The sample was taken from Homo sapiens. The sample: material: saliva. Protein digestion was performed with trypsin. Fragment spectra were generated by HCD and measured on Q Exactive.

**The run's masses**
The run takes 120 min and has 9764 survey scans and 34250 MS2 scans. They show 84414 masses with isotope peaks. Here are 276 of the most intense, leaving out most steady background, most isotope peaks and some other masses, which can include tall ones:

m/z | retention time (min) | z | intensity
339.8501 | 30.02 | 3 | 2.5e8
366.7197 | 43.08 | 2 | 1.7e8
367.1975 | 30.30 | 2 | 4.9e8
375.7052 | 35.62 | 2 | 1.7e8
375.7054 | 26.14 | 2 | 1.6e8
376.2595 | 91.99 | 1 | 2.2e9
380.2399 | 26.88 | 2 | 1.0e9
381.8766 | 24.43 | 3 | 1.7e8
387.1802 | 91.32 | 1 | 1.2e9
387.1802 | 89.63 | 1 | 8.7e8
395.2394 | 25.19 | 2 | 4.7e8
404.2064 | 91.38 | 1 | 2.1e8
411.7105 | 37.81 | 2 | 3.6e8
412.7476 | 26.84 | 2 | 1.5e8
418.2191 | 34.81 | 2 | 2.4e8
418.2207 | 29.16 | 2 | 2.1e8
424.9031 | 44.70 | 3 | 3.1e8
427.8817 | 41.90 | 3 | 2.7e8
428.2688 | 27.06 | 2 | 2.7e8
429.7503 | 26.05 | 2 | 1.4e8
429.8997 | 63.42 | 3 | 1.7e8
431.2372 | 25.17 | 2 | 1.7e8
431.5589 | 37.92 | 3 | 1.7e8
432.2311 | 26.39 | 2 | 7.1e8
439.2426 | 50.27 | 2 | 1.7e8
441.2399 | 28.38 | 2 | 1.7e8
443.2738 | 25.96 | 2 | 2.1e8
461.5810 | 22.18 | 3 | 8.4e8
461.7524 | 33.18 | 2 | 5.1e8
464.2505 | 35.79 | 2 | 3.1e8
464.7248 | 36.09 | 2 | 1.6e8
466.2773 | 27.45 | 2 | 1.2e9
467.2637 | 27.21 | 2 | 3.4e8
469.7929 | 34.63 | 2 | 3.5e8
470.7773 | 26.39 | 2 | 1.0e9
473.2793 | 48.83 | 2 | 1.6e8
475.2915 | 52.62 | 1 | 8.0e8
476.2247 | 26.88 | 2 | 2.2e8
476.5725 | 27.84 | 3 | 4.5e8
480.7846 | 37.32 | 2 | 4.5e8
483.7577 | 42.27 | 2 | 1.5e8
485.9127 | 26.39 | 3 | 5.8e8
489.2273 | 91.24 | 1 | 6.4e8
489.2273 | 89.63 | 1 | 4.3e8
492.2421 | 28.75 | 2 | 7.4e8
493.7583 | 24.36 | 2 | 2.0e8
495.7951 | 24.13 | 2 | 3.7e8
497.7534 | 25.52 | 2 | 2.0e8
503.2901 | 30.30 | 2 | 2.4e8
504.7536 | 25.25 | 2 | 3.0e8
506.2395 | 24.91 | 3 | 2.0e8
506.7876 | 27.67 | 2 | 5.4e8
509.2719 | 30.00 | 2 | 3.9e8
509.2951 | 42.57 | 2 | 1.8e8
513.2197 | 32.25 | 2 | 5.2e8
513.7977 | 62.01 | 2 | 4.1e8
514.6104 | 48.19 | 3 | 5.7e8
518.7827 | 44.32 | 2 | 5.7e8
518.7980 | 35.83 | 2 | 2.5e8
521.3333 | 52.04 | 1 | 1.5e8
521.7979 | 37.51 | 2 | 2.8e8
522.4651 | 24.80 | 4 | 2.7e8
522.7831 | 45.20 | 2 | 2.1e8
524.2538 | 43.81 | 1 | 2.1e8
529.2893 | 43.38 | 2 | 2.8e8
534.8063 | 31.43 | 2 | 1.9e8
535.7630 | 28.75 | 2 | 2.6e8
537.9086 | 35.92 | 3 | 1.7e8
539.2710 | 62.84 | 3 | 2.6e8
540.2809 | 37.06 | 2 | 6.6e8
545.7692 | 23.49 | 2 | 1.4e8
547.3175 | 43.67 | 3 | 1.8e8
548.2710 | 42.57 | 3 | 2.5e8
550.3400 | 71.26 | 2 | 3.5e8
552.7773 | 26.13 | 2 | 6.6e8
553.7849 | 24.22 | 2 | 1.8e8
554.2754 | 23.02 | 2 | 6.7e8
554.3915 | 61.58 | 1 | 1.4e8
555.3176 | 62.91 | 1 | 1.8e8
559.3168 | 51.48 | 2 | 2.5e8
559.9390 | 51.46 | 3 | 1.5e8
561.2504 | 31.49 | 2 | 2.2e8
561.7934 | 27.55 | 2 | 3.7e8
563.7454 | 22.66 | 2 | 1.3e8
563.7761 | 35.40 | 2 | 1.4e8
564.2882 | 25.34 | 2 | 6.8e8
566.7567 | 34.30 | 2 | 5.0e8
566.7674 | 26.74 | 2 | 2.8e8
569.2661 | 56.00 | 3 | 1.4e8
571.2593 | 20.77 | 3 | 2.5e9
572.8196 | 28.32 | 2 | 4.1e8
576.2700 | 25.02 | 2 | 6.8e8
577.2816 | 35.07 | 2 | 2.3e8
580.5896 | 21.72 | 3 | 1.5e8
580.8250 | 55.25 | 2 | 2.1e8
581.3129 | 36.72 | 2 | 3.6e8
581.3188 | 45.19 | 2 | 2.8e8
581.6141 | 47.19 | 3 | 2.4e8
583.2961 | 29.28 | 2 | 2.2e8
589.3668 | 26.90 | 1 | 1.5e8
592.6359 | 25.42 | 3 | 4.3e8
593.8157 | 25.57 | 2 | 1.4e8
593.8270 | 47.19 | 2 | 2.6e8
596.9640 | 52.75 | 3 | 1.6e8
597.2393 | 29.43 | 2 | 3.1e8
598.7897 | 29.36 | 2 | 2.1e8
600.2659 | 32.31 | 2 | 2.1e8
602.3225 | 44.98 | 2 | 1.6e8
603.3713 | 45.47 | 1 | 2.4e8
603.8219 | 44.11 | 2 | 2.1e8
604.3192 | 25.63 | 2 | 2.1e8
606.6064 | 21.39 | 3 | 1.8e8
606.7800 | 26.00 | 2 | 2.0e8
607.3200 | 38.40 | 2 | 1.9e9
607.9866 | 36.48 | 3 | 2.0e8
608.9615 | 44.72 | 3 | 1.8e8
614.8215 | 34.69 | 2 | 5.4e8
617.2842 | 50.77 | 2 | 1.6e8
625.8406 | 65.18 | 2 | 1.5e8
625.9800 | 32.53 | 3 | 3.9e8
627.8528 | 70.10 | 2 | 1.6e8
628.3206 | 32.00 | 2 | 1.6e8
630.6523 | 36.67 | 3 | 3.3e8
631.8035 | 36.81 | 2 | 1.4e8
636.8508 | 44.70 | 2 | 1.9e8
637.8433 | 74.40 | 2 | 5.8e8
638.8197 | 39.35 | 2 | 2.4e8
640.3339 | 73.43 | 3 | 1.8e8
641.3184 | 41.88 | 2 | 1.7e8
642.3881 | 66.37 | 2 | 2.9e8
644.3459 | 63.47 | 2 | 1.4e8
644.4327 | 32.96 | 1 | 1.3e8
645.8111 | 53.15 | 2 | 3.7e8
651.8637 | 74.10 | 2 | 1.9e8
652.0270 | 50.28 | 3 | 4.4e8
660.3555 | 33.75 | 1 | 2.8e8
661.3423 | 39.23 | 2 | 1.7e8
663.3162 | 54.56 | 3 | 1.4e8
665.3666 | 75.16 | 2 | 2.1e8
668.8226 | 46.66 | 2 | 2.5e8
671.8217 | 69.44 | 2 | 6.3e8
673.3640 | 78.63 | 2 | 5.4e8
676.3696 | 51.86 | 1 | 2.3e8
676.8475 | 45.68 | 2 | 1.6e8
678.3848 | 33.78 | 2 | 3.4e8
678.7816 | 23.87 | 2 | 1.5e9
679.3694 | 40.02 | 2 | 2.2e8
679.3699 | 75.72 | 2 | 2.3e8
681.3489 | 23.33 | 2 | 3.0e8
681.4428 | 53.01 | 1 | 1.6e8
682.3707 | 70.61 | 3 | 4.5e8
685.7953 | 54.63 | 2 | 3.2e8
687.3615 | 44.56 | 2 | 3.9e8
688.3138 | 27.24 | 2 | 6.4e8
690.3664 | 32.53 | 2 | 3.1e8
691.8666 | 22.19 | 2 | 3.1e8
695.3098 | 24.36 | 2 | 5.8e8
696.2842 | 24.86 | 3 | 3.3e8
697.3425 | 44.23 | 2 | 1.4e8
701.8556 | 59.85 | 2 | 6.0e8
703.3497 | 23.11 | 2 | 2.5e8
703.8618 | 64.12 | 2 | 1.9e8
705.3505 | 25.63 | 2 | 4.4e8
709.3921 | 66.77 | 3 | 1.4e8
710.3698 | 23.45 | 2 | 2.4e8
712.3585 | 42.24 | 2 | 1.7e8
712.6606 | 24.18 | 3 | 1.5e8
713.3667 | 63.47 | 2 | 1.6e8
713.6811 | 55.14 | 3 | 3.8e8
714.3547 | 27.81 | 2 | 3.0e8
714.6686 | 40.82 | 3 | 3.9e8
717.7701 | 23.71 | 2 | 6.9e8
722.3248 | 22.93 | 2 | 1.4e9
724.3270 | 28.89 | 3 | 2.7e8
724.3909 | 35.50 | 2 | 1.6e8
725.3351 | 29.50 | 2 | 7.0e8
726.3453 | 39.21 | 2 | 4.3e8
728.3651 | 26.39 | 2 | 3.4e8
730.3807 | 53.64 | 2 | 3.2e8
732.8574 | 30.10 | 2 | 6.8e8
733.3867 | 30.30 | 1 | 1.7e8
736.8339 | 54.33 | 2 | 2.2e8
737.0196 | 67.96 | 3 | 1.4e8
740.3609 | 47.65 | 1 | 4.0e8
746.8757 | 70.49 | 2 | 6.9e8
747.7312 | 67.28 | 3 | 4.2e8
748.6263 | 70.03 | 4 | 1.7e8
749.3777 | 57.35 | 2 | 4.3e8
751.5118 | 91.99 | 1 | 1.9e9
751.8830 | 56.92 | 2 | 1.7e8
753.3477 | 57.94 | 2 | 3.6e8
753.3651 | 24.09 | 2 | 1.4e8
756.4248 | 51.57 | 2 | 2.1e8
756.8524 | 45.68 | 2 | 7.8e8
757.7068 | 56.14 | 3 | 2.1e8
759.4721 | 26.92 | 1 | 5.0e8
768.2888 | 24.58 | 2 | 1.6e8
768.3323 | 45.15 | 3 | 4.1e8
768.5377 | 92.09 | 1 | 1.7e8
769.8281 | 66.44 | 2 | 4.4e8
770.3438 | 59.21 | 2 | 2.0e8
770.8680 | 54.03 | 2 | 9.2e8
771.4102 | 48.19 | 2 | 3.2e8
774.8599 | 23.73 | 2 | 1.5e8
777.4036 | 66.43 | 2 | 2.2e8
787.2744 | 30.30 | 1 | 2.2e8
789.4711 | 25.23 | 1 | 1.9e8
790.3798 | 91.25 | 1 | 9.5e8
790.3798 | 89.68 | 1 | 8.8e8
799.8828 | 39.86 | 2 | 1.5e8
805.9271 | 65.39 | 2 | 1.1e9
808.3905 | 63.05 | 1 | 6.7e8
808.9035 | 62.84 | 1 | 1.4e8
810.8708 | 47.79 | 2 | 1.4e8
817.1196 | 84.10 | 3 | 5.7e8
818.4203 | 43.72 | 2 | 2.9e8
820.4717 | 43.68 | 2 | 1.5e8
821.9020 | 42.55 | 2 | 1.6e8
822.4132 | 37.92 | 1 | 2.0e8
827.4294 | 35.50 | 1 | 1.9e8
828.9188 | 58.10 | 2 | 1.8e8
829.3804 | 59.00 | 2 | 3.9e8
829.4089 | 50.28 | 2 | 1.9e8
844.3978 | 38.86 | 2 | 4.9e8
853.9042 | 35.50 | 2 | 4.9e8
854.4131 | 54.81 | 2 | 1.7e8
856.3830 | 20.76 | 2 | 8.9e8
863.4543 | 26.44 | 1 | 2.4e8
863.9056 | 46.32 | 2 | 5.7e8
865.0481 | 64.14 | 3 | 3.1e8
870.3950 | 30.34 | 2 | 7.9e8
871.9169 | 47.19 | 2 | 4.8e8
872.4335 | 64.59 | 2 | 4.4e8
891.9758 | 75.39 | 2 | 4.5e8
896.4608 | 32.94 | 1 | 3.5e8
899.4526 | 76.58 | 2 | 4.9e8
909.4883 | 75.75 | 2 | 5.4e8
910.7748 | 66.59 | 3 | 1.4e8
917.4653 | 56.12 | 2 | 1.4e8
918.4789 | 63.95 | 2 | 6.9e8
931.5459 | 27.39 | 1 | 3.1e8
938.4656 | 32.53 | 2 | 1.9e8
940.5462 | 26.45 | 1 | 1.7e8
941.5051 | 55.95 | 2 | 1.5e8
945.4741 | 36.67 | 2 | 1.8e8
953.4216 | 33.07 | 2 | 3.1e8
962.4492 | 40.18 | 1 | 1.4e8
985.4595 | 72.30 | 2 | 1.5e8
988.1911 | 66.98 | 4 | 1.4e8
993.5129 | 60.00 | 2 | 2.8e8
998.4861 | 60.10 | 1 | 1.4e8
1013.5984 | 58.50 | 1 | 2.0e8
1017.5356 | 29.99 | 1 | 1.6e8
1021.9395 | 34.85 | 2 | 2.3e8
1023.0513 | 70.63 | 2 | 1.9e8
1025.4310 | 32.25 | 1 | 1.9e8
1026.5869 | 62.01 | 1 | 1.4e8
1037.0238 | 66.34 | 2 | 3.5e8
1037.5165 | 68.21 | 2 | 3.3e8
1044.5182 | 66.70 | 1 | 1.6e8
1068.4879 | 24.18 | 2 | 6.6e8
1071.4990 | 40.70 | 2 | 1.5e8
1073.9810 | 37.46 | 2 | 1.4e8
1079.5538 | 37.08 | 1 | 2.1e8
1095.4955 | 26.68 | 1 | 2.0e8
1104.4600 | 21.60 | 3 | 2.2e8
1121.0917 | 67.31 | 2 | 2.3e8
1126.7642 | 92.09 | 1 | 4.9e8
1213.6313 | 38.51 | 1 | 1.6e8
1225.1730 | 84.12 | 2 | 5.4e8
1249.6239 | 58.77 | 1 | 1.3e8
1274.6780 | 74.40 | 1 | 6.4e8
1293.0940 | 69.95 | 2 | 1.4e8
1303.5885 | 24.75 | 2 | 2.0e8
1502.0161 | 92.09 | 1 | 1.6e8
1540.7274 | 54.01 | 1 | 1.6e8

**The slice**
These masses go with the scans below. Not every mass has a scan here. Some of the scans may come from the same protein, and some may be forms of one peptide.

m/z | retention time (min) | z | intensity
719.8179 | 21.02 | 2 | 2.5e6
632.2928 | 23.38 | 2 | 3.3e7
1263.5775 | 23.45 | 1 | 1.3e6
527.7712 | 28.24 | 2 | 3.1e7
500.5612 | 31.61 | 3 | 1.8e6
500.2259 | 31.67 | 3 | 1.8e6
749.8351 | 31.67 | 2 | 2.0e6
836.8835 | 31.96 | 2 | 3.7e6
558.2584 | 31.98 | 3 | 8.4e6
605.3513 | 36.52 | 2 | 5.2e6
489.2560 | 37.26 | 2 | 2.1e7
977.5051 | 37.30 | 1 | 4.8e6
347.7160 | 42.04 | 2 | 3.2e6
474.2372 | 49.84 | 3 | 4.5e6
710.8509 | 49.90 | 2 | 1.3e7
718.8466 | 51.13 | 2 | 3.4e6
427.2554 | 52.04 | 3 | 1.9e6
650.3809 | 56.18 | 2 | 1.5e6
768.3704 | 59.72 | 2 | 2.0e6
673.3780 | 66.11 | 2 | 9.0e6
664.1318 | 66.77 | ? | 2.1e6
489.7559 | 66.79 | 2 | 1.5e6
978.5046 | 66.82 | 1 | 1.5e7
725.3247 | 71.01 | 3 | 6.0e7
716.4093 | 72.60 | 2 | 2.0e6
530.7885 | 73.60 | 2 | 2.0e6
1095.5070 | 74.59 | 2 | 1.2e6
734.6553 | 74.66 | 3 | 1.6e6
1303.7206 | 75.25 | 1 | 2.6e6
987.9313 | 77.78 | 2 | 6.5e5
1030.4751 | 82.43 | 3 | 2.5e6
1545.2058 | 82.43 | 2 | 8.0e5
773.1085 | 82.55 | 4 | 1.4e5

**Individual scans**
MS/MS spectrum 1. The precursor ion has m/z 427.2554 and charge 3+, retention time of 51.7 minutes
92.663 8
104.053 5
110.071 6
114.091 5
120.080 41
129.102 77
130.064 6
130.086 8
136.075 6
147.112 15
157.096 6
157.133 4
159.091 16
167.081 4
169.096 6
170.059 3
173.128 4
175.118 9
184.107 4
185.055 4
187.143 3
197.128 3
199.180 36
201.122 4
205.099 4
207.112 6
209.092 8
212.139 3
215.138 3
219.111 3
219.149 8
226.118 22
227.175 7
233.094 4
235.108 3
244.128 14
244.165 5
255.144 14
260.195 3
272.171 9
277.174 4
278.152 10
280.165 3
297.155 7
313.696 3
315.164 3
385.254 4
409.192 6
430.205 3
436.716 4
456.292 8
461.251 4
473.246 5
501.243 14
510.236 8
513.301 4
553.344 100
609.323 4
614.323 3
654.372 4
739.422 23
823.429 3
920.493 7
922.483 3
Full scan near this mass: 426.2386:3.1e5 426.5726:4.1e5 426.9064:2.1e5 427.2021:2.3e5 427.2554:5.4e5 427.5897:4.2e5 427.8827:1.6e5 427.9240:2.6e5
Top candidate: LIADKWPALPR
ID confidence: 99%
Peak identities:
mz,ion
175.118,y1 +R
272.171,y2 +P
385.254,y3 +L
456.292,y4 +A
553.344,y5 +P
277.174,y5++
739.422,y6 +W
227.175,b2 +LI
255.144,y2-NH3
199.180,a2
315.164,ADK internal
430.205,DKW internal
501.243,ADKW internal
159.091,imm. W

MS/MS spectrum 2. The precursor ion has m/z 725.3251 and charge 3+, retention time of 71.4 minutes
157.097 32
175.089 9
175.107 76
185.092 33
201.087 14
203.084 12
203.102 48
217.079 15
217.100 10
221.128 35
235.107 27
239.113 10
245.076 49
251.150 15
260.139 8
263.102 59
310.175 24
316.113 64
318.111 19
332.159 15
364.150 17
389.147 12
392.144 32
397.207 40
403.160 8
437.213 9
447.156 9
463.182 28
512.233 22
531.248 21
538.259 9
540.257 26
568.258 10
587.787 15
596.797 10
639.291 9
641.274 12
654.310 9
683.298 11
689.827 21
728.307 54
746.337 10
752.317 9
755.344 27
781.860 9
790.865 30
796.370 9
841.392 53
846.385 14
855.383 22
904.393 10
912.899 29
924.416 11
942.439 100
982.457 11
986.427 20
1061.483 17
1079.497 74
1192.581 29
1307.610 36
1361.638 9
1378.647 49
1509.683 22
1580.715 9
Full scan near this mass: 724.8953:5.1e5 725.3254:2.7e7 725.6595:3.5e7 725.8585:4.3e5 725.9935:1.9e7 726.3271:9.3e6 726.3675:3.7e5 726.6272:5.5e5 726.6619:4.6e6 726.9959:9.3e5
Top candidate: TTFDEAMADLHTLSEDSYK
ID confidence: 99%
Peak identities:
mz,ion
310.175,y2 +YK
397.207,y3 +S
512.233,y4 +D
641.274,y5 +E
728.307,y6 +S
841.392,y7 +L
942.439,y8 +T
1079.497,y9 +H
540.257,y9++
1192.581,y10 +L
596.797,y10++
1307.610,y11 +D
654.310,y11++
1378.647,y12 +A
689.827,y12++
1509.683,y13 +M
755.344,y13++
1580.715,y14 +A
790.865,y14++
855.383,y15++ +E
912.899,y16++ +D
986.427,y17++ +F
203.102,b2 +TT
1061.483,y9-H2O
531.248,y9-H2O++
587.787,y10-H2O++
746.337,y13-H2O++
781.860,y14-H2O++
846.385,y15-H2O++
904.393,y16-NH3++
185.092,b2-H2O
332.159,b3-H2O
175.107,a2
175.089,AM-CO internal
201.087,EA internal
203.084,AM internal
235.107,FD-CO internal
239.113,HT internal
245.076,DE internal
251.150,LH internal
263.102,FD internal
316.113,DEA internal
318.111,MAD internal
364.150,TFD internal
389.147,AMAD internal
392.144,FDE internal
403.160,EAMA internal
437.213,ADLH internal
447.156,DEAM internal
463.182,FDEA internal

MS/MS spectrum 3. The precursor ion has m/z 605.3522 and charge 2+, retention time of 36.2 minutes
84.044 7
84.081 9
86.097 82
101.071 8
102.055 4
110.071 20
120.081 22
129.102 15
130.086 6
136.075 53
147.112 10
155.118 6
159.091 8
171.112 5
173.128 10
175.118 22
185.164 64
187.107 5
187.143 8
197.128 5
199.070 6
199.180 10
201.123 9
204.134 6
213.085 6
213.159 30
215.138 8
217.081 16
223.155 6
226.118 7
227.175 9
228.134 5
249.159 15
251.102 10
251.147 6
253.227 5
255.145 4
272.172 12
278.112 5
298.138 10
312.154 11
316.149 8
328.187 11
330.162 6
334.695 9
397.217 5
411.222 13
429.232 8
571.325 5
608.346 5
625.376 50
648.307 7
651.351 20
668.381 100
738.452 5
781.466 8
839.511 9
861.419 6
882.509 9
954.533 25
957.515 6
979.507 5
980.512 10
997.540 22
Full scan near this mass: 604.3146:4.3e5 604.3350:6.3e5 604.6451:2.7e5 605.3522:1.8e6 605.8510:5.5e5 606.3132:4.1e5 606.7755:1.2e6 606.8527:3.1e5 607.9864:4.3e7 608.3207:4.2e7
Top candidate: LVDTLPQK(carb)PR
ID confidence: 90%
Peak identities:
mz,ion
175.118,y1 +R
272.172,y2 +P
571.325,y4 +QK(carb)
668.381,y5 +P
334.695,y5++
781.466,y6 +L
882.509,y7 +T
997.540,y8 +D
213.159,b2 +LV
328.187,b3 +D
429.232,b4 +T
255.145,y2-NH3
651.351,y5-NH3
980.512,y8-NH3
411.222,b4-H2O
185.164,a2
187.143,TL-CO internal
197.128,TL-H2O internal
199.070,DT-H2O internal
215.138,TL internal
217.081,DT internal
226.118,PQ internal
298.138,VDT-H2O internal
312.154,DTL-H2O internal
316.149,VDT internal
330.162,DTL internal
397.217,PQK(carb) internal
84.044,imm. Q-NH3
86.097,imm. L/I
101.071,imm. Q

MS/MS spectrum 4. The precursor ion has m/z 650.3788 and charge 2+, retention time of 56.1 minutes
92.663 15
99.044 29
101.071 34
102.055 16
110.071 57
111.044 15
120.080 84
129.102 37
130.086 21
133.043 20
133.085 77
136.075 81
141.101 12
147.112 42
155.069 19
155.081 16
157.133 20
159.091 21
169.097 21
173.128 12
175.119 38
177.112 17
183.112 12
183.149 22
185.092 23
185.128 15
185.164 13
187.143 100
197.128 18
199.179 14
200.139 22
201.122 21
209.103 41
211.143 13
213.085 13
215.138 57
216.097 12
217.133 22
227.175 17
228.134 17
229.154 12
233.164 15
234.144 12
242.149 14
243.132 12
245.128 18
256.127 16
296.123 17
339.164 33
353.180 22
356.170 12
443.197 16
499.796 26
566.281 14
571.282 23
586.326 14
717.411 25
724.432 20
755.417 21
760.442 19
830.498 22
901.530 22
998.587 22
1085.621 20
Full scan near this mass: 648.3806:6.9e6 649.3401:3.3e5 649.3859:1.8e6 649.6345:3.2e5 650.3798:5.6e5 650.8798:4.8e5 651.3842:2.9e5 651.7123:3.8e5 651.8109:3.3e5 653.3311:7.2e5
Top candidate: TLSPALSQELLK
ID confidence: 99%
Peak identities:
mz,ion
147.112,y1 +K
717.411,y6
830.498,y7 +L
901.530,y8 +A
998.587,y9 +P
499.796,y9++
1085.621,y10 +S
215.138,b2 +TL
129.102,y1-H2O
130.086,y1-NH3
197.128,b2-H2O
187.143,a2
256.127,SPA internal
101.071,imm. Q
102.055,imm. E

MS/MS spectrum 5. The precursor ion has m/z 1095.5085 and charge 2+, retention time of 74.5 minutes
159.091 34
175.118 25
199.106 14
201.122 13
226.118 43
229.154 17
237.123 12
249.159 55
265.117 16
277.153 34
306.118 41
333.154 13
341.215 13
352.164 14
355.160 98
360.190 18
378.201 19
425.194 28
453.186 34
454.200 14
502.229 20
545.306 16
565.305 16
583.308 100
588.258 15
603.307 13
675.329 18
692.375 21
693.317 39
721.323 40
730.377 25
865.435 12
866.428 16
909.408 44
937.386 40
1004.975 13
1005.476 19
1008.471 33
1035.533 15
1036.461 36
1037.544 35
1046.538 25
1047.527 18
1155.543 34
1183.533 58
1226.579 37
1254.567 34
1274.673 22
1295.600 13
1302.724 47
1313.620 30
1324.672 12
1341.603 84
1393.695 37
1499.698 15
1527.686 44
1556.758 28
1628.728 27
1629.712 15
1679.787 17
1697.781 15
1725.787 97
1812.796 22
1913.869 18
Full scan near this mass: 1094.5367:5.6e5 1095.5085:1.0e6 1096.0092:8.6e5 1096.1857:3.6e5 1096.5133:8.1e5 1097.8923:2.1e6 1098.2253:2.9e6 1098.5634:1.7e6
Top candidate: IYTSPTWSAFVTDS(fo)SWSAR
ID confidence: 30%
Lower-ranked matches: IYTSPTWSAFVTDSS(fo)WSAR, 25%; IYTSPTWSAFVTDSSWS(fo)AR, 25%
Peak identities for the first candidate:
mz,ion
175.118,y1 +R
721.323,y6
937.386,y8 +TD
1036.461,y9 +V
1183.533,y10 +F
1254.567,y11 +A
1341.603,y12 +S
1527.686,y13 +W
1628.728,y14 +T
1725.787,y15 +P
1812.796,y16 +S
1913.869,y17 +T
277.153,b2 +IY
378.201,b3 +T
360.190,b3-H2O
249.159,a2
159.091,imm. W

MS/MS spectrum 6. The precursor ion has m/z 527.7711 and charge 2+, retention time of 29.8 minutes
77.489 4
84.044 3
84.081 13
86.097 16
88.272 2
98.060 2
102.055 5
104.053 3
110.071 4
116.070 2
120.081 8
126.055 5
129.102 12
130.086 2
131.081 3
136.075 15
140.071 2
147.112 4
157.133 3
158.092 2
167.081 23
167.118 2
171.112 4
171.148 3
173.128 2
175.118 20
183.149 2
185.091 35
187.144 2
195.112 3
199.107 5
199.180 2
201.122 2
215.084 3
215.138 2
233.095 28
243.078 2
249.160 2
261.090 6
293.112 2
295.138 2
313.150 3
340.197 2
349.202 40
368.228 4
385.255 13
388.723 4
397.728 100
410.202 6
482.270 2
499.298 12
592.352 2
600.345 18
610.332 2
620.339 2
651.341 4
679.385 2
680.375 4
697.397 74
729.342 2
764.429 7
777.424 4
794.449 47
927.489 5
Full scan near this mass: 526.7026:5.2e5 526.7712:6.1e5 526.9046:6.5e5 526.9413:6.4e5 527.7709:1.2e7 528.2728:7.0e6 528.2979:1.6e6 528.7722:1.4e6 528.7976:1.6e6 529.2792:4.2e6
Top candidate: EMPPTNPIR
ID confidence: 99%
Peak identities:
mz,ion
175.118,y1 +R
385.255,y3 +PI
499.298,y4 +N
600.345,y5 +T
697.397,y6 +P
349.202,y6++
794.449,y7 +P
397.728,y7++
261.090,b2 +EM
158.092,y1-NH3
368.228,y3-NH3
482.270,y4-NH3
679.385,y6-H2O
680.375,y6-NH3
340.197,y6-H2O++
777.424,y7-NH3
388.723,y7-H2O++
243.078,b2-H2O
102.055,a1
233.095,a2
167.118,PP-CO internal
171.112,PT-CO internal
195.112,PP internal
199.107,PT internal
295.138,PTN-H2O internal
313.150,PTN internal
410.202,PPTN internal
620.339,PPTNPI internal
84.044,imm. E-H2O
86.097,imm. L/I
104.053,imm. M

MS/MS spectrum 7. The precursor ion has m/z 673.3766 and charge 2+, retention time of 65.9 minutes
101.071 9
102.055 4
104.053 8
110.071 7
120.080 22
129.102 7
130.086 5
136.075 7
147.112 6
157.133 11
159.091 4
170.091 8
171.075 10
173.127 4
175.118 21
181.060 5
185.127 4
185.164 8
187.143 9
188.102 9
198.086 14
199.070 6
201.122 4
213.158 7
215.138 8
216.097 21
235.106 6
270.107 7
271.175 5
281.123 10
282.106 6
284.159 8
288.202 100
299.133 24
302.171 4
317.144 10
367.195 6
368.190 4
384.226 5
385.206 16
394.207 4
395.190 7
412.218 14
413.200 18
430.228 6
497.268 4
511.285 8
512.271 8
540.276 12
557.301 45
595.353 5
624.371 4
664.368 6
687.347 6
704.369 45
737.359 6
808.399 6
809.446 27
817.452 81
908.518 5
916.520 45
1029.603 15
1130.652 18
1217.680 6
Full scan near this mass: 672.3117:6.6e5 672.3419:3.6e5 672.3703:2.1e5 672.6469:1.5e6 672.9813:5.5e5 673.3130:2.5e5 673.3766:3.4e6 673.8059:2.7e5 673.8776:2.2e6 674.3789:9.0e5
Top candidate: QSTLVLFPGDLR
ID confidence: 99%
Peak identities:
mz,ion
175.118,y1 +R
288.202,y2 +L
557.301,y5 +PGD
704.369,y6 +F
817.452,y7 +L
916.520,y8 +V
1029.603,y9 +L
1130.652,y10 +T
1217.680,y11 +S
216.097,b2 +QS
317.144,b3 +T
430.228,b4 +L
271.175,y2-NH3
540.276,y5-NH3
687.347,y6-NH3
198.086,b2-H2O
199.070,b2-NH3
299.133,b3-H2O
412.218,b4-H2O
413.200,b4-NH3
511.285,b5-H2O
512.271,b5-NH3
624.371,b6-H2O
101.071,a1
188.102,a2
664.368,p-H2O++
185.164,LV-CO internal
187.143,TL-CO internal
213.158,LV internal
215.138,TL internal
270.107,PGD internal
284.159,STL-H2O internal
302.171,STL internal
120.080,imm. F

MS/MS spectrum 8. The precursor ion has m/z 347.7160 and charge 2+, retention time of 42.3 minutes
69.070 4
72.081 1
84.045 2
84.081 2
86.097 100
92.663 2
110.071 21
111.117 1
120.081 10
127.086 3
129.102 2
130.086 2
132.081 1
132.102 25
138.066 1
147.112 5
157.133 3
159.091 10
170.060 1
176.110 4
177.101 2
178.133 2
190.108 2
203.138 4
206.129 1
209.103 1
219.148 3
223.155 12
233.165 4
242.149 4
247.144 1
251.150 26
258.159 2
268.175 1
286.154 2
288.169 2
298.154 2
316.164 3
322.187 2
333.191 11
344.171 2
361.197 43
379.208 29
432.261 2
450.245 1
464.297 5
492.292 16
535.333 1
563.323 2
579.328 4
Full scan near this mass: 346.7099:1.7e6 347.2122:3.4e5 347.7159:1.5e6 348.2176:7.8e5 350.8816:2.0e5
Top candidate: no reliable match

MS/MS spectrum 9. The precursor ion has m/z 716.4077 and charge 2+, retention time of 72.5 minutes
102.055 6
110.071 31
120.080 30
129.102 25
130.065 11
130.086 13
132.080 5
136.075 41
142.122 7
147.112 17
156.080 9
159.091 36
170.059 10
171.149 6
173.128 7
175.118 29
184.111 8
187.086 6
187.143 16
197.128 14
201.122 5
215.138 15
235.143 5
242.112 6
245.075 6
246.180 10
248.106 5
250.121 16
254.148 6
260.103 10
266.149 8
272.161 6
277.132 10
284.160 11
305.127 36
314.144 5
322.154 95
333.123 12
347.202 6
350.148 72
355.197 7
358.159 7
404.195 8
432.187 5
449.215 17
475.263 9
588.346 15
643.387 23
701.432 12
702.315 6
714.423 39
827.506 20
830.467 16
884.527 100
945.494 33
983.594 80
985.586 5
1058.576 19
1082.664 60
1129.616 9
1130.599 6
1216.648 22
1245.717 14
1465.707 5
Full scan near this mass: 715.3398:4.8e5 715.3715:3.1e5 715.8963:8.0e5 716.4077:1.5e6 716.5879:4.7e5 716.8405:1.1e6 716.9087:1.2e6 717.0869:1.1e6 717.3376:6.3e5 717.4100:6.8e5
Top candidate: WYVVGLAGNAILR
ID confidence: 99%
Peak identities:
mz,ion
175.118,y1 +R
643.387,y6
714.423,y7 +A
827.506,y8 +L
884.527,y9 +G
983.594,y10 +V
1082.664,y11 +V
1245.717,y12 +Y
350.148,b2 +WY
449.215,b3 +V
322.154,a2
314.144,AGNA internal
136.075,imm. Y
159.091,imm. W

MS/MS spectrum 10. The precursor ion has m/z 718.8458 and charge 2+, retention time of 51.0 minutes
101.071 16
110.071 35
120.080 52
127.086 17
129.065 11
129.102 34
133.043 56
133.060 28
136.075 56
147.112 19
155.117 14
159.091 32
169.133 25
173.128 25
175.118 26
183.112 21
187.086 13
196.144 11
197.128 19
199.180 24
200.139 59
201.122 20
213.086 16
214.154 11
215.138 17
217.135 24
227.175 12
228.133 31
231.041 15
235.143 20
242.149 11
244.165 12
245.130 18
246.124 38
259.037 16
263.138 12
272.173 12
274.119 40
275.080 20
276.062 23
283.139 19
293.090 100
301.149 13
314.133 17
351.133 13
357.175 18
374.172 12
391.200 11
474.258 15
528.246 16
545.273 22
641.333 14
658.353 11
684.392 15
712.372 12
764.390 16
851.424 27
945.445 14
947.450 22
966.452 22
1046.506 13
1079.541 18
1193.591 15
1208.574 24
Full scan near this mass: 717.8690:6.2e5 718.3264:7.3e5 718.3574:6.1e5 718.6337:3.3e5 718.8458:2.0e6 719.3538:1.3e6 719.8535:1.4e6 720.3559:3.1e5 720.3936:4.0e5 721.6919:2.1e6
Top candidate: LMEK(carb)IAQSSLC(cam)N
ID confidence: 90%
Peak identities:
mz,ion
133.060,y1 +N
293.090,y2 +C(cam)
245.130,b2 +LM
374.172,b3 +E
545.273,b4 +K(carb)
658.353,b5 +I
275.080,y2-H2O
276.062,y2-NH3
528.246,b4-NH3
641.333,b5-NH3
712.372,b6-NH3
217.135,a2
101.071,imm. Q
133.043,imm. C(cam)

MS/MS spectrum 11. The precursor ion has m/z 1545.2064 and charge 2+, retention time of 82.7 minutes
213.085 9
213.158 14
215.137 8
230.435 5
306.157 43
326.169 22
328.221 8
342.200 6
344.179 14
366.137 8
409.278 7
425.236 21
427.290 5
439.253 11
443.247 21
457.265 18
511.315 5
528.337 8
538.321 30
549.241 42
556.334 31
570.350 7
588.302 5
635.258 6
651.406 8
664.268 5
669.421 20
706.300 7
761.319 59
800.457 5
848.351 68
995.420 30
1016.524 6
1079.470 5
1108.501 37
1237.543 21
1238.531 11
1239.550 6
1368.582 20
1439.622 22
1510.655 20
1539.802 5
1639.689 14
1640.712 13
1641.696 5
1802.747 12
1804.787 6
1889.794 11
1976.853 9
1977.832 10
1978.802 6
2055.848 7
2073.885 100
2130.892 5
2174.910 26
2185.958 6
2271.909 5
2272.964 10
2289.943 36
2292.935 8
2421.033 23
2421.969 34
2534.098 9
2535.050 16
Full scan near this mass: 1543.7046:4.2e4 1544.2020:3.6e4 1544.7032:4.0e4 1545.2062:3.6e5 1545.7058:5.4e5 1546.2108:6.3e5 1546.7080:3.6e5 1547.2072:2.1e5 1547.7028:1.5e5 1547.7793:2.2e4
Top candidate: VIETLLMDTPSSYEAAMELFSPDQDMR
ID confidence: 99%
Peak identities:
mz,ion
306.157,y2 +MR
549.241,y4 +QD
664.268,y5 +D
761.319,y6 +P
848.351,y7 +S
995.420,y8 +F
1108.501,y9 +L
1237.543,y10 +E
1368.582,y11 +M
1439.622,y12 +A
1510.655,y13 +A
1639.689,y14 +E
1802.747,y15 +Y
1889.794,y16 +S
2073.885,y18 +PS
2174.910,y19 +T
2289.943,y20 +D
2534.098,y22 +LM
213.158,b2 +VI
342.200,b3 +E
443.247,b4 +T
556.334,b5 +L
669.421,b6 +L
800.457,b7 +M
1016.524,b9 +DT
2055.848,y18-H2O
425.236,b4-H2O
538.321,b5-H2O
651.406,b6-H2O
528.337,a5
213.085,PD internal
215.137,TL internal
326.169,IET-H2O internal
328.221,TLL internal
344.179,IET internal
457.265,IETL internal

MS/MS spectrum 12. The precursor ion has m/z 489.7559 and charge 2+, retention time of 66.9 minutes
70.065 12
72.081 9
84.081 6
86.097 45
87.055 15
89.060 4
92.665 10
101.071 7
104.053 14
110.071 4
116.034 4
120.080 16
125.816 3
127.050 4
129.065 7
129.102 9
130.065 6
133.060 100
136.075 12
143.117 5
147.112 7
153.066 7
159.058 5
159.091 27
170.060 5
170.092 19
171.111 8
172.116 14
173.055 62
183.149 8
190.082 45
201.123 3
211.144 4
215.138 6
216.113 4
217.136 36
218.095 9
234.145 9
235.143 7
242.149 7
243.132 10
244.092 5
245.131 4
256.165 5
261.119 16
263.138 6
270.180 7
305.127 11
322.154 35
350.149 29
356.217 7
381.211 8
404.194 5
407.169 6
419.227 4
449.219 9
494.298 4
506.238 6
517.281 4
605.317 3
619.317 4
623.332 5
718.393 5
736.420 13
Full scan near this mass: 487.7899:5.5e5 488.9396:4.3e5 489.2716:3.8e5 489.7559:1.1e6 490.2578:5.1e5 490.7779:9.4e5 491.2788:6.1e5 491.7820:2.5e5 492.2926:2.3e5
Against scan 9, the neutral mass is about 453.30 Da lighter. Shared peaks include that scan's b2 and b3. Shifted by that mass: scan 9's y6 to 190.082 (y2 here), y7 to 261.119 (y3 here).
Top candidate: WYVVGLAGN
ID confidence: 99%
Peak identities:
mz,ion
133.060,y1 +N
190.082,y2 +G
261.119,y3 +A
350.149,b2 +WY
449.219,b3 +V
718.393,b6 +VGL
116.034,y1-NH3
173.055,y2-NH3
244.092,y3-NH3
322.154,a2
101.071,AG-CO internal
129.065,AG internal
143.117,GL-CO internal
171.111,GL internal
235.143,YV-CO internal
242.149,GLA internal
256.165,VVG internal
263.138,YV internal
270.180,VGL internal
419.227,YVVG internal
72.081,imm. V
86.097,imm. L/I
87.055,imm. N
136.075,imm. Y
159.091,imm. W

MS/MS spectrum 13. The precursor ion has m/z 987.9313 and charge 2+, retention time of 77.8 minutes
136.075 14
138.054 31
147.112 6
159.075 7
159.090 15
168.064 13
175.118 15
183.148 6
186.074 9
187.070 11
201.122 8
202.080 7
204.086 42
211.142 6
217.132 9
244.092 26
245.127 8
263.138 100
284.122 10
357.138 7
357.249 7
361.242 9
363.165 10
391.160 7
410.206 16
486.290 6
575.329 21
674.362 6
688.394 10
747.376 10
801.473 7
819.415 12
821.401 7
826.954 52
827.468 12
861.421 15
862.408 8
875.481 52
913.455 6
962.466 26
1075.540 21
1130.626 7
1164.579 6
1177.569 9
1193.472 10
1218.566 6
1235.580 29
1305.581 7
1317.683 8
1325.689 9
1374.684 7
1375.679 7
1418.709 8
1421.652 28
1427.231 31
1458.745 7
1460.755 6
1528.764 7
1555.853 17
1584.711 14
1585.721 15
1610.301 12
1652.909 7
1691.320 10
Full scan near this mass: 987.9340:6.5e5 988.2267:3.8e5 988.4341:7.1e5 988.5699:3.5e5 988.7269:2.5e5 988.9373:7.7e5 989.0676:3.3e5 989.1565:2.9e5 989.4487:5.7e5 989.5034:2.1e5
Top candidate: ADSTVM(ox)GGNSAGELC(cam)VFPF
ID confidence: 60%
Peak identities:
mz,ion
263.138,y2 +PF
410.206,y3 +F
187.070,b2 +AD
1193.472,b13
245.127,y2-H2O
357.138,b4-H2O
159.075,a2

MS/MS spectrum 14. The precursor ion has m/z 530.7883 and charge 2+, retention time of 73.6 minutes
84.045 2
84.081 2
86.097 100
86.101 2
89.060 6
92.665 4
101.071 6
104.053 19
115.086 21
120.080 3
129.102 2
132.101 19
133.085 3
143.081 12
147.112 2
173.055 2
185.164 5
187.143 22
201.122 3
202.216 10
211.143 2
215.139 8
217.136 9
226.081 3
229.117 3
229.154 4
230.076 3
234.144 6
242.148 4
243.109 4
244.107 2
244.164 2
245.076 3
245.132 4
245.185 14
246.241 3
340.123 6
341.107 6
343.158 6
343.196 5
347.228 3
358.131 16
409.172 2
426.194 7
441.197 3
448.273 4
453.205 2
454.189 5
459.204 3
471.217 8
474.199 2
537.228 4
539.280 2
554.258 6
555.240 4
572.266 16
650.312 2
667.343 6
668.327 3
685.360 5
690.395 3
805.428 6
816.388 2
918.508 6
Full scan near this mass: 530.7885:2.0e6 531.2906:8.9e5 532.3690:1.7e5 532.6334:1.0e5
Top candidate: TIQNDIMLL
ID confidence: 99%
Peak identities:
mz,ion
132.101,y1 +L
245.185,y2 +L
215.139,b2 +TI
343.196,b3 +Q
572.266,b5 +ND
816.388,b7 +IM
554.258,b5-H2O
555.240,b5-NH3
667.343,b6-H2O
668.327,b6-NH3
187.143,a2
201.122,DI-CO internal
217.136,IM-CO internal
229.117,DI internal
230.076,ND internal
242.148,IQ internal
243.109,QN internal
245.132,IM internal
343.158,NDI internal
471.217,IQND internal
474.199,NDIM internal
84.045,imm. Q-NH3
86.097,imm. L/I
101.071,imm. Q
104.053,imm. M

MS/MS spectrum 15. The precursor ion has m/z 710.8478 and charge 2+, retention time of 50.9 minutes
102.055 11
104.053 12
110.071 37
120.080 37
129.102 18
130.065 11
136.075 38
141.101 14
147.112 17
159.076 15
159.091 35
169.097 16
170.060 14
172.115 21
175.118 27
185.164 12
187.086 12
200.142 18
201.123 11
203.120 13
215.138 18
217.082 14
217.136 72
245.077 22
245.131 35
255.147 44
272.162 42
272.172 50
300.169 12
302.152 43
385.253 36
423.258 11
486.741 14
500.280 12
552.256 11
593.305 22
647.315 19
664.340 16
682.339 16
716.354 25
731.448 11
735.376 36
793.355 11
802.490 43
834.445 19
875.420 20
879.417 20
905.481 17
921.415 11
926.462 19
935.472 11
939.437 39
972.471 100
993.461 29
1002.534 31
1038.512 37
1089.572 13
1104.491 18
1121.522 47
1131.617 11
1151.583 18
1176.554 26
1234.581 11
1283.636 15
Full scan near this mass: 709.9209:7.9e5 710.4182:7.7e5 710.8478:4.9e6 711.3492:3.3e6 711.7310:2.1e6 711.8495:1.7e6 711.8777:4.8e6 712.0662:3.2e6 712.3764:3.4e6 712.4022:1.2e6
Top candidate: WIQNYSEDLPR
ID confidence: 99%
Peak identities:
mz,ion
175.118,y1 +R
272.172,y2 +P
385.253,y3 +L
500.280,y4 +D
716.354,y6 +SE
879.417,y7 +Y
993.461,y8 +N
1121.522,y9 +Q
300.169,b2 +WI
921.415,b7
255.147,y2-NH3
1104.491,y9-NH3
552.256,y9-H2O++
102.055,imm. E
136.075,imm. Y
159.091,imm. W

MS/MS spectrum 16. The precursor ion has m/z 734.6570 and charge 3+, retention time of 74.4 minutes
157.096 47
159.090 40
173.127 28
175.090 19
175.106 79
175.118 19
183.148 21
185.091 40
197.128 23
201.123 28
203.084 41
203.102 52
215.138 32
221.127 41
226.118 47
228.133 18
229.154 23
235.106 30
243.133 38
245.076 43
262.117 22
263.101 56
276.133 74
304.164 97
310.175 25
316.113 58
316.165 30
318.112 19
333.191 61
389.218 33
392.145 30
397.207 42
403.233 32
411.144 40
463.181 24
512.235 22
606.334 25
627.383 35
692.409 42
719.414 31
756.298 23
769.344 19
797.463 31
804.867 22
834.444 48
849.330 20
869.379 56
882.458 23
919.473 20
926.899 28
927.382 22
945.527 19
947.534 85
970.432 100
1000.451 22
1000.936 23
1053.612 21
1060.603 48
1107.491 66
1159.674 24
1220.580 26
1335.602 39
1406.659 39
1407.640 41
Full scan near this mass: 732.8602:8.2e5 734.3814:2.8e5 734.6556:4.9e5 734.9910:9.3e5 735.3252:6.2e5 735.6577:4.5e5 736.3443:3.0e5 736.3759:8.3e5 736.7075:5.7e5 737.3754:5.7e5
Compared with scan 2, this peptide measures about 28.00 Da heavier. Recurring here: that scan's b2, y2, y3 and y4. Moved by the same mass: scan 2's y6 to 756.298, y7 to 869.379, y8 to 970.432, y9 to 1107.491, y10 to 1220.580.
Top candidate: TTFDEAMADLHTLS(fo)EDSYK
ID confidence: 85%
Peak identities:
mz,ion
310.175,y2 +YK
397.207,y3 +S
512.235,y4 +D
756.298,y6 +S(fo)E
869.379,y7 +L
970.432,y8 +T
1107.491,y9 +H
1220.580,y10 +L
1335.602,y11 +D
1406.659,y12 +A
769.344,y13++ +M
804.867,y14++ +A
926.899,y16++ +DE
203.102,b2 +TT
185.091,b2-H2O
849.330,b8-H2O
175.106,a2
316.113,DEA internal
318.112,MAD internal
392.145,FDE internal
463.181,FDEA internal

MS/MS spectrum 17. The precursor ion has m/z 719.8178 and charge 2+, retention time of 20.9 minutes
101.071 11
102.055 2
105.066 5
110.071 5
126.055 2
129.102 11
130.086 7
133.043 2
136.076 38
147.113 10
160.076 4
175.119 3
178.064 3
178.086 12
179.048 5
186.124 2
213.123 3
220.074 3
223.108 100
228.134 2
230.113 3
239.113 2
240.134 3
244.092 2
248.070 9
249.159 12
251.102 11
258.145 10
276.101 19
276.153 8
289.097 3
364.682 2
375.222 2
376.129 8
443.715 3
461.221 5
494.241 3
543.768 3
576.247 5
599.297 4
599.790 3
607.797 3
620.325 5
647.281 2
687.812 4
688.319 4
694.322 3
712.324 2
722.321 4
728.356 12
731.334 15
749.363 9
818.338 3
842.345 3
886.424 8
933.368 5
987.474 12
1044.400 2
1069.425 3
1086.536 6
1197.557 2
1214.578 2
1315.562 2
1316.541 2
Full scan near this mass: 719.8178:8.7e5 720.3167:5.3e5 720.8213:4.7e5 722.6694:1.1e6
Top candidate: LYTQDGNADGKPC(cam)
ID confidence: 90%
Peak identities:
mz,ion
179.048,y1 +C(cam)
276.101,y2 +P
461.221,y4 +GK
576.247,y5 +D
647.281,y6 +A
818.338,y8 +GN
933.368,y9 +D
1044.400,y10-NH3
249.159,a2
244.092,ADG internal
101.071,imm. Q
133.043,imm. C(cam)
136.076,imm. Y

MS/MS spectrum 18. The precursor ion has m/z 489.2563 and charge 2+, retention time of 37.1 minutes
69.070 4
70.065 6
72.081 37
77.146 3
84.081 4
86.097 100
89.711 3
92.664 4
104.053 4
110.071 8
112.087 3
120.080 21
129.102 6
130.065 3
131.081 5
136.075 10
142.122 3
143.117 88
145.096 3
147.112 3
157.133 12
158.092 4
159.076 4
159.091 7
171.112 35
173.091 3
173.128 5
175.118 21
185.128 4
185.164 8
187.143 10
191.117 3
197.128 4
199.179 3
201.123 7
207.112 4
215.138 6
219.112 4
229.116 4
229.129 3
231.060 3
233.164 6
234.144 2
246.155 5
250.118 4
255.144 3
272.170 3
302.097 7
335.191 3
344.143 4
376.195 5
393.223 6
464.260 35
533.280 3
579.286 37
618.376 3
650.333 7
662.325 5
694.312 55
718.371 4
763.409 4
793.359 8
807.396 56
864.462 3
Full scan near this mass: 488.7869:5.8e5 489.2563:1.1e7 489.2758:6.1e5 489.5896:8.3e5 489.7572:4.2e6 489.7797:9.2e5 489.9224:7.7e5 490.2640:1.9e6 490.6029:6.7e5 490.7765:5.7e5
Top candidate: AVIDDAFAR
ID confidence: 99%
Peak identities:
mz,ion
175.118,y1 +R
246.155,y2 +A
393.223,y3 +F
464.260,y4 +A
579.286,y5 +D
694.312,y6 +D
807.396,y7 +I
171.112,b2 +AV
158.092,y1-NH3
229.129,y2-NH3
376.195,y3-NH3
143.117,a2
191.117,AF-CO internal
201.123,ID-CO internal
219.112,AF internal
229.116,ID internal
231.060,DD internal
302.097,DDA internal
344.143,IDD internal
72.081,imm. V
86.097,imm. L/I
112.087,imm. R-NH3
120.080,imm. F

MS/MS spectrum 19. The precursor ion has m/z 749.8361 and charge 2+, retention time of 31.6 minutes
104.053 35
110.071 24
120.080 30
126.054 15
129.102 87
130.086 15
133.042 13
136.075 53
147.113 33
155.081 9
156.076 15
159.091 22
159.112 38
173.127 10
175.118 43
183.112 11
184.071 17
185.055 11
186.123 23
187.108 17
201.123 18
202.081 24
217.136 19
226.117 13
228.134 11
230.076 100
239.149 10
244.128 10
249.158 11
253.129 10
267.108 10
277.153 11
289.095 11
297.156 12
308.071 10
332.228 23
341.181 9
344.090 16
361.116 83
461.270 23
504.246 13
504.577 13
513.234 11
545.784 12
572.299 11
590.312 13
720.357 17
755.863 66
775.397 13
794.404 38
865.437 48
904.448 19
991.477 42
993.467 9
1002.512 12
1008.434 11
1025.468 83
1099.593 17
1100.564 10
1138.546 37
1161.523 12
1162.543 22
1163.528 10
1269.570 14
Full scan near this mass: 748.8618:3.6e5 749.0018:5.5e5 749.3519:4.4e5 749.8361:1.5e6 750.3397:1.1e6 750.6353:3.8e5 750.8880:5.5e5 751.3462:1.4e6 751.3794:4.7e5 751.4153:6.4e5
Top candidate: NDMLC(cam)AGFEEGKK
ID confidence: 99%
Peak identities:
mz,ion
147.113,y1 +K
332.228,y3 +GK
461.270,y4 +E
590.312,y5 +E
794.404,y7 +GF
865.437,y8 +A
1025.468,y9 +C(cam)
513.234,y9++
1138.546,y10 +L
230.076,b2 +ND
361.116,b3 +M
129.102,y1-H2O
130.086,y1-NH3
572.299,y5-H2O
720.357,y6-NH3
1008.434,y9-NH3
344.090,b3-NH3
202.081,a2
186.123,GK internal
289.095,C(cam)AG internal
104.053,imm. M
120.080,imm. F
133.042,imm. C(cam)

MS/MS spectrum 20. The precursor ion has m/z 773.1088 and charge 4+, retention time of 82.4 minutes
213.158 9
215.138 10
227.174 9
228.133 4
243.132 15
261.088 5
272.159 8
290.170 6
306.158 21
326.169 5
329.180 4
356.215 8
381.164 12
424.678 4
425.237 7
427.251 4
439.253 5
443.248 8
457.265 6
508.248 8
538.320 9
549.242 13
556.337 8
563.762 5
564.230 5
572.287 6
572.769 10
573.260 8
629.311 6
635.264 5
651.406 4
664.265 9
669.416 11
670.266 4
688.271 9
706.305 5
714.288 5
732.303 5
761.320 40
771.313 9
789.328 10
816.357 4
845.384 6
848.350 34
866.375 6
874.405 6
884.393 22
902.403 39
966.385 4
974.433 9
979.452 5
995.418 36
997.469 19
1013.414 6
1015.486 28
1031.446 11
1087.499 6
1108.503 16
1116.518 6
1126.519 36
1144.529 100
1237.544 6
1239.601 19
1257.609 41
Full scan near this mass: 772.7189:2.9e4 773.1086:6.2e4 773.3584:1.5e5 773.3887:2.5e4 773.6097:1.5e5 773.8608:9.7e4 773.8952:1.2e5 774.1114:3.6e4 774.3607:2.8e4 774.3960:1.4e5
The same neutral mass as scan 11, in a different charge state and at about the same time. The peaks in common include scan 11's y2, y4, y5, y6, y7, y8, y9 and y10.
Top candidate: VIETLLMDTPSSYEAAMELFSPDQDMR
ID confidence: 90%
Peak identities:
mz,ion
306.158,y2 +MR
549.242,y4 +QD
664.265,y5 +D
761.320,y6 +P
381.164,y6++
848.350,y7 +S
424.678,y7++
995.418,y8 +F
1108.503,y9 +L
1237.544,y10 +E
213.158,b2 +VI
443.248,b4 +ET
669.416,b6 +LL
425.237,b4-H2O
538.320,b5-H2O
651.406,b6-H2O
457.265,IETL internal
564.230,PSSYE internal
635.264,PSSYEA internal

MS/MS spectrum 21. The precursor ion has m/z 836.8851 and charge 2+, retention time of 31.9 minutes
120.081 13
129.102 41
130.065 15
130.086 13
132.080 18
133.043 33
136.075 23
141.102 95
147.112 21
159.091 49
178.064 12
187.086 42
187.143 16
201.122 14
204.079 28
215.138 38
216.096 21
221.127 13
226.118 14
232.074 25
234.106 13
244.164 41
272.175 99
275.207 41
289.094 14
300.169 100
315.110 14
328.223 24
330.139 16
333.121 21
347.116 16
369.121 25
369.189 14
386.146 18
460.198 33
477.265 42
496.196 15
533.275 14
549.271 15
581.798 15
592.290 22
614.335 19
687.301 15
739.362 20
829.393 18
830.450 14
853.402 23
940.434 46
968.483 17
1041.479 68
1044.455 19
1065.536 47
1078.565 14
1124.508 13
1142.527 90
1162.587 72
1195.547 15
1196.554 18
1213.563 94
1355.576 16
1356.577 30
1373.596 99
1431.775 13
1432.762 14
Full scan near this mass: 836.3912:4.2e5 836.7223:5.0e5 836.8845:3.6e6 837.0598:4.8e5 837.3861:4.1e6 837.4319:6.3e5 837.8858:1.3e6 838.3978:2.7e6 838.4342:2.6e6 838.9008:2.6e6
Top candidate: LWC(cam)ATTSNFDSDKK
ID confidence: 99%
Peak identities:
mz,ion
147.112,y1 +K
275.207,y2 +K
477.265,y4 +SD
592.290,y5 +D
739.362,y6 +F
853.402,y7 +N
940.434,y8 +S
1041.479,y9 +T
1142.527,y10 +T
1213.563,y11 +A
1373.596,y12 +C(cam)
687.301,y12++
300.169,b2 +LW
460.198,b3 +C(cam)
129.102,y1-H2O
130.086,y1-NH3
1124.508,y10-H2O
1195.547,y11-H2O
1355.576,y12-H2O
1356.577,y12-NH3
272.175,a2
204.079,C(cam)A-CO internal
232.074,C(cam)A internal
315.110,C(cam)AT-H2O internal
333.121,C(cam)AT internal
347.116,WC(cam) internal
120.081,imm. F
133.043,imm. C(cam)
159.091,imm. W
1196.554,y11-H2O 13C

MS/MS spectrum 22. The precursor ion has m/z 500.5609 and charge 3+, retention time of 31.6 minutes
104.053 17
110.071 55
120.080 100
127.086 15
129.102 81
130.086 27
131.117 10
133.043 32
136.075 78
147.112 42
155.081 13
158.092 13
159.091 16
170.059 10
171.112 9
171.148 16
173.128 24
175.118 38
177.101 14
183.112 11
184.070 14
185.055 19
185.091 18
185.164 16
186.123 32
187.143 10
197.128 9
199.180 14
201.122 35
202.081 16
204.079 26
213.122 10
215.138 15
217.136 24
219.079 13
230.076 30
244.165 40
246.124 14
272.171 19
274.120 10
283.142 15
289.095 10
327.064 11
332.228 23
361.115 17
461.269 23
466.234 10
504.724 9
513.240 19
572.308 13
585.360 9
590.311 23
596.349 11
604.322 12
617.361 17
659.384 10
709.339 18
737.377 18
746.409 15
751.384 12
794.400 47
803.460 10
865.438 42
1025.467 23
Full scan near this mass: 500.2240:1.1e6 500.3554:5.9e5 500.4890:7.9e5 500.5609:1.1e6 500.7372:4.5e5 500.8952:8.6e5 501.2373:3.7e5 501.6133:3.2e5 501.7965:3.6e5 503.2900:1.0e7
Top candidate: NDMLC(cam)AGFEEGKK with an M+1 precursor
ID confidence: 99%
Peak identities:
mz,ion
147.112,y1 +K
332.228,y3 +GK
461.269,y4 +E
590.311,y5 +E
737.377,y6 +F
794.400,y7 +G
865.438,y8 +A
1025.467,y9 +C(cam)
513.240,y9++
230.076,b2 +ND
361.115,b3 +M
129.102,y1-H2O
130.086,y1-NH3
504.724,y9-NH3++
202.081,a2
289.095,C(cam)AG internal
104.053,imm. M
120.080,imm. F
133.043,imm. C(cam)

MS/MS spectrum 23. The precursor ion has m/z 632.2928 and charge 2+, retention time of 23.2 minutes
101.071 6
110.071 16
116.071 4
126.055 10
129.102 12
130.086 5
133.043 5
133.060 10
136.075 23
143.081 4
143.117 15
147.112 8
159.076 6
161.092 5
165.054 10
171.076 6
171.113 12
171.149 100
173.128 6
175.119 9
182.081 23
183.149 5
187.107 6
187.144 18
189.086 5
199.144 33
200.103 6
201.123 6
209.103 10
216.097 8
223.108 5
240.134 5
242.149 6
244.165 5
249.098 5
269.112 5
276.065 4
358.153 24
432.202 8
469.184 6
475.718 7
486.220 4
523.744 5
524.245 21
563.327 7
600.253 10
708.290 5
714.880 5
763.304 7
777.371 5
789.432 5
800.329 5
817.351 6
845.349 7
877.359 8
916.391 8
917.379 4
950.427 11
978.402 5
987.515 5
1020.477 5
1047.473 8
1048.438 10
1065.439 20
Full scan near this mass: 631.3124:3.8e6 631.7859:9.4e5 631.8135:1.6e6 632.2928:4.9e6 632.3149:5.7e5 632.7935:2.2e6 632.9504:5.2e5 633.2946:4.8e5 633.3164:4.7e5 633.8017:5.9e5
Top candidate: VVSTNYNQHAM
ID confidence: 99%
Peak identities:
mz,ion
358.153,y3 +HAM
600.253,y5 +NQ
877.359,y7 +NY
978.402,y8 +T
1065.439,y9 +S
199.144,b2 +VV
469.184,y4-NH3
171.149,a2
101.071,imm. Q
110.071,imm. H
136.075,imm. Y

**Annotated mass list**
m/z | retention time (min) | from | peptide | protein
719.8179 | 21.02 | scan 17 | LYTQDGNADGKPC(cam) | MMP9
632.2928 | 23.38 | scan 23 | VVSTNYNQHAM | LCN2
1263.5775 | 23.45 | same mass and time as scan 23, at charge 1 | VVSTNYNQHAM | LCN2
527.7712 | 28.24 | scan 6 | EMPPTNPIR | SFN
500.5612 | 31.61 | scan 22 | NDMLC(cam)AGFEEGKK with an M+1 precursor | PRSS27
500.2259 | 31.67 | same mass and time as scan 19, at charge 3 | NDMLC(cam)AGFEEGKK | PRSS27
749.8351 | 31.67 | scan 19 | NDMLC(cam)AGFEEGKK | PRSS27
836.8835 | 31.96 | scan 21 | LWC(cam)ATTSNFDSDKK | MMP9
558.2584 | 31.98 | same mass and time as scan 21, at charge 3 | LWC(cam)ATTSNFDSDKK | MMP9
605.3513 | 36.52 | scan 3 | LVDTLPQK(carb)PR | SCGB1A1
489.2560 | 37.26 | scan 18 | AVIDDAFAR | MMP9
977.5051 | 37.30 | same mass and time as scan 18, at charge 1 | AVIDDAFAR | MMP9
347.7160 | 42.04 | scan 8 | unknown | -
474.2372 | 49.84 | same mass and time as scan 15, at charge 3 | WIQNYSEDLPR | MMP9
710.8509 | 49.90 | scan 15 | WIQNYSEDLPR | MMP9
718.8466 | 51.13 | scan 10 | LMEK(carb)IAQSSLC(cam)N | SCGB1A1
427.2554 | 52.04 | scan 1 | LIADKWPALPR | MMP9
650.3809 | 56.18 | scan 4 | TLSPALSQELLK | IVL
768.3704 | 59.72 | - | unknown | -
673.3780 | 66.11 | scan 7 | QSTLVLFPGDLR | MMP9
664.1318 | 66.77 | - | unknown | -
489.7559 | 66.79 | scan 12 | WYVVGLAGN | LCN2
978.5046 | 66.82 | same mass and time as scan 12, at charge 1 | WYVVGLAGN | LCN2
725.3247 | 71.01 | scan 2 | TTFDEAMADLHTLSEDSYK | SFN
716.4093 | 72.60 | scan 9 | WYVVGLAGNAILR | LCN2
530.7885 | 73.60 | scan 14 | TIQNDIMLL | CTSG
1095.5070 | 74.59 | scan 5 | IYTSPTWSAFVTDS(fo)SWSAR (only a guess) | LGALS3BP, if the peptide is right
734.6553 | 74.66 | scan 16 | TTFDEAMADLHTLS(fo)EDSYK | SFN
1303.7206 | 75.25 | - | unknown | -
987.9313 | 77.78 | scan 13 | ADSTVM(ox)GGNSAGELC(cam)VFPF (uncertain) | MMP9, if the peptide is right
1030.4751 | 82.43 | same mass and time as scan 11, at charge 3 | VIETLLMDTPSSYEAAMELFSPDQDMR | SCGB1A1
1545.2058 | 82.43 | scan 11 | VIETLLMDTPSSYEAAMELFSPDQDMR | SCGB1A1
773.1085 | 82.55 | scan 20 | VIETLLMDTPSSYEAAMELFSPDQDMR | SCGB1A1

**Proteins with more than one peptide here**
- Scans 1, 7, 15, 17, 18 and 21: 6 peptides of Matrix metalloproteinase-9 (MMP9, P14780). These scans cover residues 25-36, 124-143, 276-288, 371-384 and 555-565 of its 707 residues. Scan 13 may belong here too.
- Scans 2, 6 and 16: 2 peptides of 14-3-3 protein sigma (SFN, P31947). These scans cover residues 161-169 and 196-214 of its 248 residues.
- Scans 3, 10, 11 and 20: 3 peptides of Uteroglobin (SCGB1A1, P11684). These scans cover residues 30-56, 65-74 and 80-91 of its 91 residues.
- Scans 9, 12 and 23: 3 peptides of Neutrophil gelatinase-associated lipocalin (LCN2, P80188). These scans cover residues 51-63 and 130-140 of its 198 residues.